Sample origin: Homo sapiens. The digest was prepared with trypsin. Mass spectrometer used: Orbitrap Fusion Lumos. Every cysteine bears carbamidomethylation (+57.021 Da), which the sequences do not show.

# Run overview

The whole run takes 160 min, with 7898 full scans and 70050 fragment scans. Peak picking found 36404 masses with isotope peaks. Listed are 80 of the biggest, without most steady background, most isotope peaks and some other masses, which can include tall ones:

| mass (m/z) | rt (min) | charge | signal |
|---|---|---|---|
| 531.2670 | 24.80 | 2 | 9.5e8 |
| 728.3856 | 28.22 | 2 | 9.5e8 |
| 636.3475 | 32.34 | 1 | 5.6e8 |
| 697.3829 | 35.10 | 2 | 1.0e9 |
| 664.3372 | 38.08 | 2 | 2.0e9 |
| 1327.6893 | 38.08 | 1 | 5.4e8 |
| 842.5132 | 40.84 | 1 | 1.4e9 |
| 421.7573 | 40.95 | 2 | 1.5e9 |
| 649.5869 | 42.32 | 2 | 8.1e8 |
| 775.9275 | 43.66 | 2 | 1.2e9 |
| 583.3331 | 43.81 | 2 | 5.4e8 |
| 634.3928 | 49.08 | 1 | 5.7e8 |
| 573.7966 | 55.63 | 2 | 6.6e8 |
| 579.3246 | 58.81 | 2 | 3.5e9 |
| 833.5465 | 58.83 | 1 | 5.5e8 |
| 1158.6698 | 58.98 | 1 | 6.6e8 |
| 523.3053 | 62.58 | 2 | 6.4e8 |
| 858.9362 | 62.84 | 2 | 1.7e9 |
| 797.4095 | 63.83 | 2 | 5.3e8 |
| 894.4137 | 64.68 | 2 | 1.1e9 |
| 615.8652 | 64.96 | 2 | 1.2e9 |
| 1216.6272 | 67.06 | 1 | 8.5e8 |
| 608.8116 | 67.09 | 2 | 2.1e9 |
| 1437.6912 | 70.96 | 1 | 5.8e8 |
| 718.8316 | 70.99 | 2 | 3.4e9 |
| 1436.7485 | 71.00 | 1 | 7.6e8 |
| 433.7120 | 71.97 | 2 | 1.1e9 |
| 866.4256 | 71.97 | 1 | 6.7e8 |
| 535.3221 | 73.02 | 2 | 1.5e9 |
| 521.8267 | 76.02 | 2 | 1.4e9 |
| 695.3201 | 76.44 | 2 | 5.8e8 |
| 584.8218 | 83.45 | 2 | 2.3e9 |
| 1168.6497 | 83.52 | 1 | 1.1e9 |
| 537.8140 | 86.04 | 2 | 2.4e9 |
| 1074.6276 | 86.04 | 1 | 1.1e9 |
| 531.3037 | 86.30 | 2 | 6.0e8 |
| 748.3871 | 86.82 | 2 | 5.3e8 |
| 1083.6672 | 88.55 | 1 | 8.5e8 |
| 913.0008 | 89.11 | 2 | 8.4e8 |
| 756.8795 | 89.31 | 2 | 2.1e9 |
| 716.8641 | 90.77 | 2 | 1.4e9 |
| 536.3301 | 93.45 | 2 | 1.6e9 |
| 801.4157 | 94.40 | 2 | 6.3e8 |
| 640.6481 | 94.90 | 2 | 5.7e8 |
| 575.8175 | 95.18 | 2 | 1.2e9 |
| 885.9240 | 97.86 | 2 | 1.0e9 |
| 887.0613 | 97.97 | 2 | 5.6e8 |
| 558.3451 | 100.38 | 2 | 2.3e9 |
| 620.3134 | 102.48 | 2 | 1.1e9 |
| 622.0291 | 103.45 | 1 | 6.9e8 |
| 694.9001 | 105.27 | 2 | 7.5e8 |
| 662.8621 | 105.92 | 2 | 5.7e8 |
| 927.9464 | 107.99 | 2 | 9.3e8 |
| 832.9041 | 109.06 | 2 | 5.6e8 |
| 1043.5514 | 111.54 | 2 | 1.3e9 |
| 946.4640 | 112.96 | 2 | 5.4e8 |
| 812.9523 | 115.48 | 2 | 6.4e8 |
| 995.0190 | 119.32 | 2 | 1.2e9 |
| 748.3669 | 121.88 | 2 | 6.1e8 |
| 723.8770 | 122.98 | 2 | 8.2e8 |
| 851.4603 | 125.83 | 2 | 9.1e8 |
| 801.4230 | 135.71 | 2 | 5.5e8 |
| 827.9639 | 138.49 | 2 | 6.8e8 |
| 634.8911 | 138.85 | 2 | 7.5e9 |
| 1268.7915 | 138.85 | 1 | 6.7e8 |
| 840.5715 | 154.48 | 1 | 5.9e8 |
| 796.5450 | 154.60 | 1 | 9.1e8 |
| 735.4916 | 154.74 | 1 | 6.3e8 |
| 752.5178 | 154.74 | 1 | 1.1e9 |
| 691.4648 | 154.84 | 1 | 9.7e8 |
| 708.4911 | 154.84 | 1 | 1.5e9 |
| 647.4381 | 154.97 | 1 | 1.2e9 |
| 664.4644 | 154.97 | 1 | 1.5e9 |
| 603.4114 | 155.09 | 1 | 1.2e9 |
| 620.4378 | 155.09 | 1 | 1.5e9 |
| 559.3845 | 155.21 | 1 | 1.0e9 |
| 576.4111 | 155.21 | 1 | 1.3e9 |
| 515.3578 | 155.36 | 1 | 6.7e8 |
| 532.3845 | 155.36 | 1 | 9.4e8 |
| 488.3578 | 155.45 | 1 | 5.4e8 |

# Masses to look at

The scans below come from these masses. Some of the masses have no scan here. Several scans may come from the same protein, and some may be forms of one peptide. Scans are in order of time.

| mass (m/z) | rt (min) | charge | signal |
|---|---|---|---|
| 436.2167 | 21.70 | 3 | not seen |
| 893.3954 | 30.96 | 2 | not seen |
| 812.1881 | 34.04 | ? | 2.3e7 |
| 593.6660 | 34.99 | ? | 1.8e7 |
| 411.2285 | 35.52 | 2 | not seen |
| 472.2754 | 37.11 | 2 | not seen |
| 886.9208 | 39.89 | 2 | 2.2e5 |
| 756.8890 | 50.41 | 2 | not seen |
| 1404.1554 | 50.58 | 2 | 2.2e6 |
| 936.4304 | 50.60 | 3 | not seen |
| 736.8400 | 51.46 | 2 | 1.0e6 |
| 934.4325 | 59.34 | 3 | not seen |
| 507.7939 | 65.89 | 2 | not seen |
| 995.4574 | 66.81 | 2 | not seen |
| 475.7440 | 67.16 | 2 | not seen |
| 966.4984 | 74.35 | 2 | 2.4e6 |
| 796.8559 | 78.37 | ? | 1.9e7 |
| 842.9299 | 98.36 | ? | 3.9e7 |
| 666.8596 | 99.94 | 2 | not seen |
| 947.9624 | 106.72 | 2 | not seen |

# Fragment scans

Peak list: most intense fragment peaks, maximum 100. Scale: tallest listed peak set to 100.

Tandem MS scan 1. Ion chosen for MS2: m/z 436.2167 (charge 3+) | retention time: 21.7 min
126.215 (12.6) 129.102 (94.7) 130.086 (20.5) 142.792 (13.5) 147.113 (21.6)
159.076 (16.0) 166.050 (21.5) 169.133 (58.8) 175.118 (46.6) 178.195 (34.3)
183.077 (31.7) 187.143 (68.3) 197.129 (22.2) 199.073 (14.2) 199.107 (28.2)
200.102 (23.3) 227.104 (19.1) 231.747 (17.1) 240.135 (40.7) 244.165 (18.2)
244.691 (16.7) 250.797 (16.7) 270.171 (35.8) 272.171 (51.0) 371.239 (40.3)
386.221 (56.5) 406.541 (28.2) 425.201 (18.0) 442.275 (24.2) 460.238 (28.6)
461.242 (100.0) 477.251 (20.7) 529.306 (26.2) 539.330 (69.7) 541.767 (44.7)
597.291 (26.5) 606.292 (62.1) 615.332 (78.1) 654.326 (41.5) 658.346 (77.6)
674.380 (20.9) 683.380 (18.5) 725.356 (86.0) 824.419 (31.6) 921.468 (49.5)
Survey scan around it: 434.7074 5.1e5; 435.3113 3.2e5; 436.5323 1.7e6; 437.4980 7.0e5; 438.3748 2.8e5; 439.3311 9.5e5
Ranked matches:
1) AQGEPVAGHESPK	0.99
Fragment ions: y1-H2O at 129.102; y1-NH3 at 130.086; y1 at 147.113; b2-NH3 at 183.077; b2 at 200.102; y2 at 244.165; y4 at 460.238; y9^2+ at 461.242; y5 at 597.291; y6 at 654.326; y7 at 725.356; y8 at 824.419; y9 at 921.468

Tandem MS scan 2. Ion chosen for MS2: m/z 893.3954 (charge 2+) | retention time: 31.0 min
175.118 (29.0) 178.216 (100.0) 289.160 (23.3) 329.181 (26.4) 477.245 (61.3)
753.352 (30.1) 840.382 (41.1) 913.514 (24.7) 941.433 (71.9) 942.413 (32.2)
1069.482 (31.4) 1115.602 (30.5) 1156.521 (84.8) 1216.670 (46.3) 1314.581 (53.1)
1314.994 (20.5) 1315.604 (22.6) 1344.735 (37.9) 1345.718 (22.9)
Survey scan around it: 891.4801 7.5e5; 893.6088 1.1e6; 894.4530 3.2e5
Ranked matches:
1) LGGDEGTSQTSFETSNR	0.99
Fragment ions: y1 at 175.118; y2 at 289.160; y4 at 477.245; y6 at 753.352; y7 at 840.382; y8 at 941.433; y9 at 1069.482; y10 at 1156.521; y12 at 1314.581

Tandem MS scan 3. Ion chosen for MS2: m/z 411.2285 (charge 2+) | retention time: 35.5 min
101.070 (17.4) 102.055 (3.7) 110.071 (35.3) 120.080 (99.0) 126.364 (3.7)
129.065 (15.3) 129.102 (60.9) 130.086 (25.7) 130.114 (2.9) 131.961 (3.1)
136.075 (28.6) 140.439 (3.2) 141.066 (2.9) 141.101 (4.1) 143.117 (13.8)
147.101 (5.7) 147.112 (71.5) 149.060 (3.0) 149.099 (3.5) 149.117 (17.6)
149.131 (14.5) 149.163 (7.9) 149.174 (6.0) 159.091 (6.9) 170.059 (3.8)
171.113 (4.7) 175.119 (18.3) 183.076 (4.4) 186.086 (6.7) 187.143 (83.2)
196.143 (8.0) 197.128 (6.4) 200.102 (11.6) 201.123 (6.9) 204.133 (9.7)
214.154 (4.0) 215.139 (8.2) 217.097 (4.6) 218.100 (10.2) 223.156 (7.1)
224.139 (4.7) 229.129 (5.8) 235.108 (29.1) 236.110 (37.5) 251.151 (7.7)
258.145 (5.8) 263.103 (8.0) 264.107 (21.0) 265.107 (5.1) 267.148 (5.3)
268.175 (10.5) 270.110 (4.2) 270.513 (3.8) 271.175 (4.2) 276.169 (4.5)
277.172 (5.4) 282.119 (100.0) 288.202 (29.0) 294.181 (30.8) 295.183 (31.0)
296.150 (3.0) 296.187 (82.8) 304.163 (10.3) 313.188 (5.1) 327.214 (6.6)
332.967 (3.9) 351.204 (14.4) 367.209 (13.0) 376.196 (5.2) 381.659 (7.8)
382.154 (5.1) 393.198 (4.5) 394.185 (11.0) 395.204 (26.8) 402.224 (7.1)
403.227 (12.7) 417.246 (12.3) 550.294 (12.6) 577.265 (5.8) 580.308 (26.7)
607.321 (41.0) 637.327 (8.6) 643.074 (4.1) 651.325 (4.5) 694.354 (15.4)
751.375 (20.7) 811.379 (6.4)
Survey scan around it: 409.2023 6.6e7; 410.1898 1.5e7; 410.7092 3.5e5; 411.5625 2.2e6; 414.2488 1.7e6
Ranked matches:
1) TLGAGAFGK	0.98
Fragment ions: Imm-F at 120.080; y1-H2O at 129.102; y1-NH3 at 130.086; y1 at 147.112; GAG internal at 186.086; a2 at 187.143; b2-H2O at 197.128; AGA internal at 200.102; y2 at 204.133; b2 at 215.139; y7^2+ at 304.163; y3 at 351.204; prec-H2O^2+ at 402.224; y6 at 550.294; y7 at 607.321

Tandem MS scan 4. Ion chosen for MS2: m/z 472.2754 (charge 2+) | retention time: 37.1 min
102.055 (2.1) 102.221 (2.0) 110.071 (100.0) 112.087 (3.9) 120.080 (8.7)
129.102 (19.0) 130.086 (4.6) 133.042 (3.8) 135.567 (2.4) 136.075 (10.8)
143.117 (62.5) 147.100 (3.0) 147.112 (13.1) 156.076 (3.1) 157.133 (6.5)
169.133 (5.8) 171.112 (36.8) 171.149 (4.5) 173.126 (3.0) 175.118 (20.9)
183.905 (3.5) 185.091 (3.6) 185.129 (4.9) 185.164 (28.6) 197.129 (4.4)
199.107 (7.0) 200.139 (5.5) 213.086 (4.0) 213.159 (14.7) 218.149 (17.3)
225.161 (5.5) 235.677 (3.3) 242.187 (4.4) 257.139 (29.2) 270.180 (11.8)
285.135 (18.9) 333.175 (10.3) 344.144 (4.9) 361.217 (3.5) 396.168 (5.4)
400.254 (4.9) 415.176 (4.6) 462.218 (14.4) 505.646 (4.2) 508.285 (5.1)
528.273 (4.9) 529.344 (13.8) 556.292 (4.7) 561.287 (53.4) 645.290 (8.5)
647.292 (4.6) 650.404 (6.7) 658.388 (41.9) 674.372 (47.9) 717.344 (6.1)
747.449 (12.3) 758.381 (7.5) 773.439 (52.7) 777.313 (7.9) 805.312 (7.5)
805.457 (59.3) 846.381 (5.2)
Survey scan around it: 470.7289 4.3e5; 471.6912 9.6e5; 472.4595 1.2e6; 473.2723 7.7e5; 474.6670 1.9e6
Ranked matches:
1) AVVIVEDAK	0.99
Fragment ions: Imm-E at 102.055; y1-H2O at 129.102; y1-NH3 at 130.086; a2 at 143.117; y1 at 147.112; b2 at 171.112; y2-H2O at 200.139; y2 at 218.149; a3 at 242.187; b3 at 270.180; y3 at 333.175; VED internal at 344.144; y4 at 462.218; y5 at 561.287; y6 at 674.372; y7 at 773.439

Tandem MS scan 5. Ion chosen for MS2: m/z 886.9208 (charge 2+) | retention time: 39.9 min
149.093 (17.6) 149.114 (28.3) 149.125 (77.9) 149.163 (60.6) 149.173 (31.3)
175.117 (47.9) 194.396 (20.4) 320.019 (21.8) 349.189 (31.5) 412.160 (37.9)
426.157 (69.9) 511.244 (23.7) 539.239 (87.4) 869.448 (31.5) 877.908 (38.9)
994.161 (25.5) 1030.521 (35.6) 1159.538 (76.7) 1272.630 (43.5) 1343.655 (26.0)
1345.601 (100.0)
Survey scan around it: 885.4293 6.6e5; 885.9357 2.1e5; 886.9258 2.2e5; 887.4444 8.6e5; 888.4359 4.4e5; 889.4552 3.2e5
Ranked matches:
1) EWNALETECHSLKR	0.90
Fragment ions: y1 at 175.117; b3-H2O at 412.160; prec-H2O^2+ at 877.908; y8 at 1030.521; y9 at 1159.538; y10 at 1272.630; y11 at 1343.655

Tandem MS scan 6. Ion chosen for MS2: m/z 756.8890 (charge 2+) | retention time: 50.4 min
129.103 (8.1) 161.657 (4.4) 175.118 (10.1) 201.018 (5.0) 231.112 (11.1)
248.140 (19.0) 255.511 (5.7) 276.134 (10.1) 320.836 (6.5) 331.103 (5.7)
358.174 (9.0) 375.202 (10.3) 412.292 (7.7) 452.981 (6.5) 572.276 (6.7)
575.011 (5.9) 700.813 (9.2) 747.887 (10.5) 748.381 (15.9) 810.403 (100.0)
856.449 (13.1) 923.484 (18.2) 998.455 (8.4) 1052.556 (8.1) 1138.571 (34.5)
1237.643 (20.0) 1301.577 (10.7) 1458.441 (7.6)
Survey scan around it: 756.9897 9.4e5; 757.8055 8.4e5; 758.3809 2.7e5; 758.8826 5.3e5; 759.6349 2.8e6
Ranked matches:
1) QFVSQLPHMQAAR	0.90
Fragment ions: y1 at 175.118; a2 at 248.140; b2 at 276.134; b3-NH3 at 358.174; b3 at 375.202; b5-H2O at 572.276; prec-H2O^2+ at 747.887; prec-NH3^2+ at 748.381; y7 at 810.403; y8 at 923.484; y10 at 1138.571; y11 at 1237.643

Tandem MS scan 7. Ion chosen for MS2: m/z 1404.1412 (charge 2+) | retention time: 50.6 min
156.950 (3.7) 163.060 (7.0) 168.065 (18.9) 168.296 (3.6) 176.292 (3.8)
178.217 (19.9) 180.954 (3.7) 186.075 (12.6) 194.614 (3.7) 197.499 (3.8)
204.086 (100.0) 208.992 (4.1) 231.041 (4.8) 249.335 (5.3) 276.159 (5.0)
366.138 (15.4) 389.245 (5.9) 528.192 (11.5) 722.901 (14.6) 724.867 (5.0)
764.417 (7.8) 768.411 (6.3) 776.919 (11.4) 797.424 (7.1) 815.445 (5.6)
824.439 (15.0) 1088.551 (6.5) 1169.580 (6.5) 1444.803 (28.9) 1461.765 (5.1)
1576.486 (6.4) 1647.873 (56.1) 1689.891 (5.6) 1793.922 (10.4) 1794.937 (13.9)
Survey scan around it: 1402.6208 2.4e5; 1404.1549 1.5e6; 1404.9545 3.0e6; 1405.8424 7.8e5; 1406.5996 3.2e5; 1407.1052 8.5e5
Ranked matches: unknown

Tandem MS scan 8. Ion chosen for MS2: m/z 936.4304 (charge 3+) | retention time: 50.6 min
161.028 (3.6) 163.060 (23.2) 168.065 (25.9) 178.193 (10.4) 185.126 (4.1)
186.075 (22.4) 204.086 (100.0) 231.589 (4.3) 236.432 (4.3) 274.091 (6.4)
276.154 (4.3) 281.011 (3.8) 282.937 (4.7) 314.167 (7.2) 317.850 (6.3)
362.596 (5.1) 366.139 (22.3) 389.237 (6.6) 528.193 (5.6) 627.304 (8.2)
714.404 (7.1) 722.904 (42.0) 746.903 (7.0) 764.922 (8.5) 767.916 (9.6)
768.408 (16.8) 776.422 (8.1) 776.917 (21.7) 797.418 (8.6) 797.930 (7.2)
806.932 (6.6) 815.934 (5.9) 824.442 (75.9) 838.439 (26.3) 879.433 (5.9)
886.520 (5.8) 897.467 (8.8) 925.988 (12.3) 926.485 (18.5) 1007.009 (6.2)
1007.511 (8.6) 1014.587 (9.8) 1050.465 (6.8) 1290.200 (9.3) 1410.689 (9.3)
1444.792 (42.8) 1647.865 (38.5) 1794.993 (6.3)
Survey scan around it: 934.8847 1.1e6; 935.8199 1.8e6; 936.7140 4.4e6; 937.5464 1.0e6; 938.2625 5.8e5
Ranked matches:
1) N(+1362.48)STKQEILAALEK	0.90
Fragment ions: ox HexNAc-2H2O at 168.065; ox HexNAc-H2O at 186.075; ox HexNAc at 204.086; y2 at 276.154; ox HexHexNAc at 366.139; y3 at 389.237; ox Hex2HexNAc at 528.193; Y0^2+ at 722.904; Y1^2+ at 824.442; y8 at 886.520; b8-NH3 at 897.467; Y2^2+ at 925.988; Y2^2+ isotope at 926.485; Y3^2+ at 1007.009; Y3^2+ isotope at 1007.511; y9 at 1014.587; Y0 at 1444.792; Y1 at 1647.865

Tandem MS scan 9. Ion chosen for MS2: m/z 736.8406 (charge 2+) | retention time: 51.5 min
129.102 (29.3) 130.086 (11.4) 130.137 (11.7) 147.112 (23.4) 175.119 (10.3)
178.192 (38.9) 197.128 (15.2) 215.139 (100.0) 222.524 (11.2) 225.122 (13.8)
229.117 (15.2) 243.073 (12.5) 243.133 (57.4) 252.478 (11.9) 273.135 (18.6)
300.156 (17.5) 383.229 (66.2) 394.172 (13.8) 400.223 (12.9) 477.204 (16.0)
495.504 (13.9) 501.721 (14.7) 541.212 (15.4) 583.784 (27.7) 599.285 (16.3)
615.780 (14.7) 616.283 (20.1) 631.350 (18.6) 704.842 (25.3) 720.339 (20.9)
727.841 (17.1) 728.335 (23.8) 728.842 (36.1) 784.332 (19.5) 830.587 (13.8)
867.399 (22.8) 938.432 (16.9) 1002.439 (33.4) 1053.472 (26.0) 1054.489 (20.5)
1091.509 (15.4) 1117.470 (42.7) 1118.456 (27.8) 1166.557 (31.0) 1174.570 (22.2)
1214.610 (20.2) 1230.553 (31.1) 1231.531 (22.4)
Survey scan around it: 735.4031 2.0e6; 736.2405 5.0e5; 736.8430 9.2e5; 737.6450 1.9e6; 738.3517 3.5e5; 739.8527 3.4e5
Ranked matches:
1) EILDAFDKM(+15.99)CSK	0.99
Fragment ions: y1-H2O at 129.102; y1-NH3 at 130.086; y1 at 147.112; a2 at 215.139; b2-H2O at 225.122; b2 at 243.133; LDA internal at 300.156; y3 at 394.172; y8^2+ at 501.721; y4 at 541.212; y10^2+ at 615.780; y10^2+ isotope at 616.283; prec-CH4SO^2+ at 704.842; y6-CH4SO at 720.339; prec-H2O^2+ at 727.841; prec-NH3^2+ at 728.335; prec-NH3^2+ isotope at 728.842; y6 at 784.332; y7-CH4SO at 867.399; y8 at 1002.439; y9-CH4SO at 1053.472; y9 at 1117.470; y10-CH4SO at 1166.557; y10 at 1230.553

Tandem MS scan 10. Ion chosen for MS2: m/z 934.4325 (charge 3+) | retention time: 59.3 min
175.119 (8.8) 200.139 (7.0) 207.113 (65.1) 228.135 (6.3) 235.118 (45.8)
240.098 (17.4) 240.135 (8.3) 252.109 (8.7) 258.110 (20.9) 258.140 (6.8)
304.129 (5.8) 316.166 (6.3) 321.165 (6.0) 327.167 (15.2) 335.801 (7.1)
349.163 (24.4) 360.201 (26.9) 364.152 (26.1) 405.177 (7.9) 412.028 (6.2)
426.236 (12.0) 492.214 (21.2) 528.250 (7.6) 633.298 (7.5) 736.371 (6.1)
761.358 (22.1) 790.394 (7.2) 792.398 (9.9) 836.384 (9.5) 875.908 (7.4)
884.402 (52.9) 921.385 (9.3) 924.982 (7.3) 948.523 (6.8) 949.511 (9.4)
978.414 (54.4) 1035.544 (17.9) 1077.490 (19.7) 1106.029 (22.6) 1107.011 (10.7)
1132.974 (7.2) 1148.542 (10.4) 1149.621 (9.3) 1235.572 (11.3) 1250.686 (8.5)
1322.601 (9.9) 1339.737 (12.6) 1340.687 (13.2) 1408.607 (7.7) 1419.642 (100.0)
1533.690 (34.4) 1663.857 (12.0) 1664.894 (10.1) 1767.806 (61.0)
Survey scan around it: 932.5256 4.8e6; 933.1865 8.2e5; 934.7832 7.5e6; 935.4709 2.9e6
Ranked matches:
1) SFEQVSGVTVPHNPSSAVGCGAGTDANR	0.99
Fragment ions: y1 at 175.119; QV-CO internal at 200.139; a2 at 207.113; QV internal at 228.135; EQ-H2O internal at 240.098; HN internal at 252.109; EQ internal at 258.110; PHN internal at 349.163; y3 at 360.201; b3 at 364.152; FEQ internal at 405.177; b4 at 492.214; y6 at 633.298; y8 at 761.358; y18^2+ at 884.402; y9 at 921.385; y10 at 978.414; y11 at 1077.490; y23^2+ at 1106.029; y12 at 1148.542; y13 at 1235.572; y14 at 1322.601; y15 at 1419.642; y16 at 1533.690; y18 at 1767.806

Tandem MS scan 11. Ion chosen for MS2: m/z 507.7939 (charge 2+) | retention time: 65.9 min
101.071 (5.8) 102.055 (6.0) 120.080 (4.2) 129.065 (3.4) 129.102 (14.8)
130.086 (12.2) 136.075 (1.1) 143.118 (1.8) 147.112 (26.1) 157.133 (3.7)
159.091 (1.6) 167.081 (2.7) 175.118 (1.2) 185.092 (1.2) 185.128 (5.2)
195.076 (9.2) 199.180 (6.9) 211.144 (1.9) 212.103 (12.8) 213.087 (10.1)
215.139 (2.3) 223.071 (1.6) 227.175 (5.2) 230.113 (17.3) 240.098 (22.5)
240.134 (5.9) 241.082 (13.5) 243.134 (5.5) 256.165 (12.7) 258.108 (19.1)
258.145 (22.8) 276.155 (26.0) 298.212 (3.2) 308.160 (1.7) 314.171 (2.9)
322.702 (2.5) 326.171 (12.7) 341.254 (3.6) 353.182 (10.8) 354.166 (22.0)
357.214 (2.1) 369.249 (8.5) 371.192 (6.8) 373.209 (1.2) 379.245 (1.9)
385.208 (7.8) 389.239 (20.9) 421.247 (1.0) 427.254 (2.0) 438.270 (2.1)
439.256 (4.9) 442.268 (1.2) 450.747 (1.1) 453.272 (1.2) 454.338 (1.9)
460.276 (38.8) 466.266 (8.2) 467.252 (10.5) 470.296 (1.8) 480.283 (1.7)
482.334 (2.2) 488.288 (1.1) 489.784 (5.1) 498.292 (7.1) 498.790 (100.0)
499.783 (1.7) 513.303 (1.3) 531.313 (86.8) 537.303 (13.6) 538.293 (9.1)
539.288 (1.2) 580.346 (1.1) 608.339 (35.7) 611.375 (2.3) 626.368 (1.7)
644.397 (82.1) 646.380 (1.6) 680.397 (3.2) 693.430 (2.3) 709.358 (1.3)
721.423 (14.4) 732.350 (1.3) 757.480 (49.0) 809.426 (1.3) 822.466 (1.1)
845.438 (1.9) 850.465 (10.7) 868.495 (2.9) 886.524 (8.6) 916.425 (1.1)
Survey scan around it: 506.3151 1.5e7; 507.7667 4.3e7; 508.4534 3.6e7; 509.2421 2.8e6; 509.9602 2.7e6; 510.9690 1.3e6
Ranked matches:
1) QEILAALEK	0.99
Fragment ions: a1 at 101.071; Imm-E at 102.055; y1-H2O at 129.102; y1-NH3 at 130.086; y1 at 147.112; LA-CO internal at 157.133; LA internal at 185.128; IL-CO internal at 199.180; EI-CO internal at 215.139; IL internal at 227.175; a2 at 230.113; b2-H2O at 240.098; b2-NH3 at 241.082; EI internal at 243.134; LAA internal at 256.165; b2 at 258.108; y2-H2O at 258.145; y2 at 276.155; ILA internal at 298.212; ALE internal at 314.171; y6^2+ at 322.702; b3-H2O at 353.182; b3-NH3 at 354.166; ILAA internal at 369.249; b3 at 371.192; y7^2+ at 379.245; AALE internal at 385.208; y3 at 389.239; EILA internal at 427.254; y4-H2O at 442.268; y4 at 460.276; b4-H2O at 466.266; b4-NH3 at 467.252; prec-H2O^2+ at 498.790; y5-H2O at 513.303; y5 at 531.313; b5-H2O at 537.303; b6-H2O at 608.339; y6 at 644.397; b7-H2O at 721.423; y7 at 757.480; b8-H2O at 850.465; y8 at 886.524

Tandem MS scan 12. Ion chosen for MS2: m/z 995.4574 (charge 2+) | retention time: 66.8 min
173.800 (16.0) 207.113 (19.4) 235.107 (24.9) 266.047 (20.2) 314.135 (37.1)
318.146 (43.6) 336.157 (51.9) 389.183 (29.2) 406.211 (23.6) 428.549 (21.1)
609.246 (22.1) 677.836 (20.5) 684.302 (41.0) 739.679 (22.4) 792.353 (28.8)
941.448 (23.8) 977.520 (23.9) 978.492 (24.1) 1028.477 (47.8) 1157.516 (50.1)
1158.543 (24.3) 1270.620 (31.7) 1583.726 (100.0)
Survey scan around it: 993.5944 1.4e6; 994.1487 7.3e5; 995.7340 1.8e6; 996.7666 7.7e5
Ranked matches:
1) YATAPTDIESGTVYDCVK	0.99
Fragment ions: a2 at 207.113; b2 at 235.107; PTD internal at 314.135; b3-H2O at 318.146; b3 at 336.157; b4-H2O at 389.183; y3 at 406.211; y5 at 684.302; y14^2+ at 792.353; y8 at 941.448; y9 at 1028.477; y10 at 1157.516; y11 at 1270.620; y14 at 1583.726

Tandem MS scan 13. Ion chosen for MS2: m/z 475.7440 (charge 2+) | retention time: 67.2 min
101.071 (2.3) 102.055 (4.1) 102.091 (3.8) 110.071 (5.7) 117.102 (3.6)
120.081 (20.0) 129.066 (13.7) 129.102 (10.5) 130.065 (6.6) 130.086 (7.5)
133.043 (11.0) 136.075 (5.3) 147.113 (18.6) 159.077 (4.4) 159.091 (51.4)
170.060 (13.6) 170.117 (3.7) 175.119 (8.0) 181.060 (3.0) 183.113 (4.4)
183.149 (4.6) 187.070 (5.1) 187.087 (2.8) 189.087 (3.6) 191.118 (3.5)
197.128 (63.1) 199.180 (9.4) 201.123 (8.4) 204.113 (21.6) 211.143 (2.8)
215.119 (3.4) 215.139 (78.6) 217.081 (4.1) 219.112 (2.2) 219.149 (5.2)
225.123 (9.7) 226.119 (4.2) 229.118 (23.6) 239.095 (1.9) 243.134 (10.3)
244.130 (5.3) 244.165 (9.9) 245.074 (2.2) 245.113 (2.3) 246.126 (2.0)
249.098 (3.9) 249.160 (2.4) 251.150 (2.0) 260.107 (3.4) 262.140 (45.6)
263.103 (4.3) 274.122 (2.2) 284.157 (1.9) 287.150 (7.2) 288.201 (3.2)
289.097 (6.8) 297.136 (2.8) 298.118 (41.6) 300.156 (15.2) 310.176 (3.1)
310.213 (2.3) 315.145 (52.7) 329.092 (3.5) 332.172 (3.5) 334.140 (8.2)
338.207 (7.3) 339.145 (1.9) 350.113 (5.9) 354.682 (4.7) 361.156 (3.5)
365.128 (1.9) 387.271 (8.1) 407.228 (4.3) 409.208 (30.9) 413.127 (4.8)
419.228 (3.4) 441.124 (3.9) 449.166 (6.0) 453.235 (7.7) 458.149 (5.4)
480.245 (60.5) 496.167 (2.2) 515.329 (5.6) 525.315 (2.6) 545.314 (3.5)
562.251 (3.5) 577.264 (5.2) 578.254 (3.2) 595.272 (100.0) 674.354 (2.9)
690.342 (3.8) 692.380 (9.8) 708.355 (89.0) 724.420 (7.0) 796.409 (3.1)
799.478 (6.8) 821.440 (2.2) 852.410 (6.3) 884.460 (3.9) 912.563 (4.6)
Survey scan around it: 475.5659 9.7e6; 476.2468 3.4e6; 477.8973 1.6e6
Compared with scan 9, this peptide measures about 522.19 Da lighter. Recurring here: that scan's b2 and y1. Moved by the same mass, divided by the ion's charge: scan 9's y6 to 262.140 (y2 here), y8 to 480.245 (y4 here), y9 to 595.272 (y5 here), y10 to 708.355 (y6 here), y10^2+ to 354.682 (y6^2+ here).
Ranked matches:
1) EILDAFDK	0.99
Fragment ions: a1 at 102.055; Imm-F at 120.081; y1-H2O at 129.102; y1-NH3 at 130.086; y1 at 147.113; DA-CO internal at 159.077; DA internal at 187.070; AF-CO internal at 191.118; LD-CO internal at 201.123; a2 at 215.139; AF internal at 219.112; b2-H2O at 225.123; LD internal at 229.118; b2 at 243.134; y2-H2O at 244.130; y2-NH3 at 245.113; y2 at 262.140; FD internal at 263.103; LDA internal at 300.156; DAF internal at 334.140; b3-H2O at 338.207; y6^2+ at 354.682; y3 at 409.208; DAFD internal at 449.166; b4-H2O at 453.235; y4 at 480.245; y5-H2O at 577.264; y5 at 595.272; y6-H2O at 690.342; y6 at 708.355; y7 at 821.440

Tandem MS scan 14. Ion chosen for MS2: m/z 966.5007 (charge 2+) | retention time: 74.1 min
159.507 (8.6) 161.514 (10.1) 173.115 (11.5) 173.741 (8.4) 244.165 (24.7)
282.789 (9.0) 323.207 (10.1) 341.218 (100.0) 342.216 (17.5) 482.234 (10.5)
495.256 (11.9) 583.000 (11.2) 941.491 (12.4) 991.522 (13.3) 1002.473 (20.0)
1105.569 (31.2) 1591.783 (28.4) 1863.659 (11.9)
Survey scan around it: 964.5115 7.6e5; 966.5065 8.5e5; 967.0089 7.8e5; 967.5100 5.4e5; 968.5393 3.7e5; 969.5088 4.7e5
Ranked matches:
1) SPAGSIVHELNPNFQPPK	0.60
Fragment ions: y2 at 244.165; y3-H2O at 323.207; y3 at 341.218; b6-H2O at 495.256; y8 at 941.491; b10 at 991.522; b11 at 1105.569; b15 at 1591.783

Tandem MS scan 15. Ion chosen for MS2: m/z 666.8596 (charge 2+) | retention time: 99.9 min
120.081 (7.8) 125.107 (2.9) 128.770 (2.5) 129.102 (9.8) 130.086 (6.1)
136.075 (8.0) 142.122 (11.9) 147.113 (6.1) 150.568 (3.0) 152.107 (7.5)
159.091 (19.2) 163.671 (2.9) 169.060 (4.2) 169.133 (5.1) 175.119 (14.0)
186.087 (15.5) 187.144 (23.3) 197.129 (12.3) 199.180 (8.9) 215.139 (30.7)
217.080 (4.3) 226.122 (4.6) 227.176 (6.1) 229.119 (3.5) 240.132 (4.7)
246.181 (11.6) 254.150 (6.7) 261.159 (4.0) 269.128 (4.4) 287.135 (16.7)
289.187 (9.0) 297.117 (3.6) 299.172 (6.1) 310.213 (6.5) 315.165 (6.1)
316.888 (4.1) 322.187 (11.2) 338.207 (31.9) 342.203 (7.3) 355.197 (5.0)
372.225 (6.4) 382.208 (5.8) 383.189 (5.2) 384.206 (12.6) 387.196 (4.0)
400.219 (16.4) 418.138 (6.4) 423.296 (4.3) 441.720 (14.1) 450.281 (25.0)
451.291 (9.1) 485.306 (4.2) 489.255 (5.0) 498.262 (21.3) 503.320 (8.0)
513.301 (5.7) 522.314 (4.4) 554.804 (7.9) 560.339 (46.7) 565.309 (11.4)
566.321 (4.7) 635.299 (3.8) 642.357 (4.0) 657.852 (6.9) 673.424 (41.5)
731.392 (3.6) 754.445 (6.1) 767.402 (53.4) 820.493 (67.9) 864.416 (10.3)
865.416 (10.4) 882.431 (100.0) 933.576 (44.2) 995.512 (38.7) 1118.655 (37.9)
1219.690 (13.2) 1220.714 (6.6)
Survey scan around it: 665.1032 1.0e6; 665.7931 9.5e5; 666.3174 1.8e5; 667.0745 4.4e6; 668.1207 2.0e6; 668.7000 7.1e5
Ranked matches:
1) (-17.03)-QLLLDTTDKFR	0.99
Fragment ions: Imm-F at 120.081; y1 at 175.119; a2 at 197.129; a3 at 310.213; y2 at 322.187; b3 at 338.207; LLD internal at 342.203; y6^2+ at 384.206; a4 at 423.296; y7^2+ at 441.720; y3 at 450.281; b4 at 451.291; y8-H2O^2+ at 489.255; y8^2+ at 498.262; y9^2+ at 554.804; y4 at 565.309; b5 at 566.321; prec-H2O^2+ at 657.852; y6 at 767.402; y7-H2O at 864.416; y7-H2O isotope at 865.416; y7 at 882.431; y8 at 995.512
Probably mixed in: LTGQLFLGGSIVK [z=2] - y1 at 147.113; b2 at 215.139; y2 at 246.181; b4 at 400.219; y5 at 503.320; b5 at 513.301; y6 at 560.339; y7 at 673.424; y8 at 820.493; y9 at 933.576; y11 at 1118.655

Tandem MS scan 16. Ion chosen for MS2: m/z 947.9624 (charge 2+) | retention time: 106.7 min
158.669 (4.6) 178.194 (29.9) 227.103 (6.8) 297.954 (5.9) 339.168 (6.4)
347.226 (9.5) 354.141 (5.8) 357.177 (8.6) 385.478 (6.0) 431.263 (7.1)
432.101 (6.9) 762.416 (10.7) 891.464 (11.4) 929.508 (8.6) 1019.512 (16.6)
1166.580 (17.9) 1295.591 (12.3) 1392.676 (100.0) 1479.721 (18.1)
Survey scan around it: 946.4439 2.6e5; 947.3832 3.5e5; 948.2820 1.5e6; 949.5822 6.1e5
Ranked matches:
1) LSNTSPEFQEMSLLE(+14.02)R	0.30
2) LSNTSPEFQEMSLLER(+14.02)	0.10
Positional isomers that this scan does not fully resolve.
Fragment ions (top candidate): PE internal at 227.103; y3 at 431.263; y6 at 762.416; y7 at 891.464; y8 at 1019.512; y9 at 1166.580; y11 at 1392.676; y12 at 1479.721

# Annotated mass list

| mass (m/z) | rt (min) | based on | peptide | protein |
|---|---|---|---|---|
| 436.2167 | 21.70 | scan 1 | AQGEPVAGHESPK | SEC31A |
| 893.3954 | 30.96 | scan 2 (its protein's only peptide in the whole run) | LGGDEGTSQTSFETSNR | UBXN8 (rests on one peptide) |
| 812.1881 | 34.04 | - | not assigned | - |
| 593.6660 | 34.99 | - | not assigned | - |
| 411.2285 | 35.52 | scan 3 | TLGAGAFGK | CSF1R (or a close relative) |
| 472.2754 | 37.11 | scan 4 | AVVIVEDAK | MYO1C |
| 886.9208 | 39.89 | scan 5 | EWNALETECHSLKR | SLMAP |
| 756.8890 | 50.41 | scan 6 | QFVSQLPHMQAAR | VPS33A |
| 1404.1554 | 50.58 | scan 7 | not assigned | - |
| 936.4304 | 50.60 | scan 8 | N(+1362.48)STKQEILAALEK | PSAP |
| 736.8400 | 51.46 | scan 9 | EILDAFDKM(+15.99)CSK | PSAP |
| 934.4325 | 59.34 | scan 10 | SFEQVSGVTVPHNPSSAVGCGAGTDANR | HYCC1 |
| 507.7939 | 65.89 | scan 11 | QEILAALEK | PSAP |
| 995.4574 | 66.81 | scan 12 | YATAPTDIESGTVYDCVK | SLC9A9 |
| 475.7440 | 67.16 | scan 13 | EILDAFDK | PSAP |
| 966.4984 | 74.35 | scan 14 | SPAGSIVHELNPNFQPPK (uncertain) | NARS1, if the peptide is right |
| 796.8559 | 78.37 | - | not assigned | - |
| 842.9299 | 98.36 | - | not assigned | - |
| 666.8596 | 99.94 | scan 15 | (-17.03)-QLLLDTTDKFR | SPTBN2 |
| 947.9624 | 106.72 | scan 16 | LSNTSPEFQEMSLLE(+14.02)R (only a guess) | SACM1L, if the peptide is right |

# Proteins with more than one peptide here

- Scans 8, 9, 11 and 13: 4 peptides of Prosaposin (PSAP, P07602). These scans cover residues 337-348 and 426-438 of its 524 residues.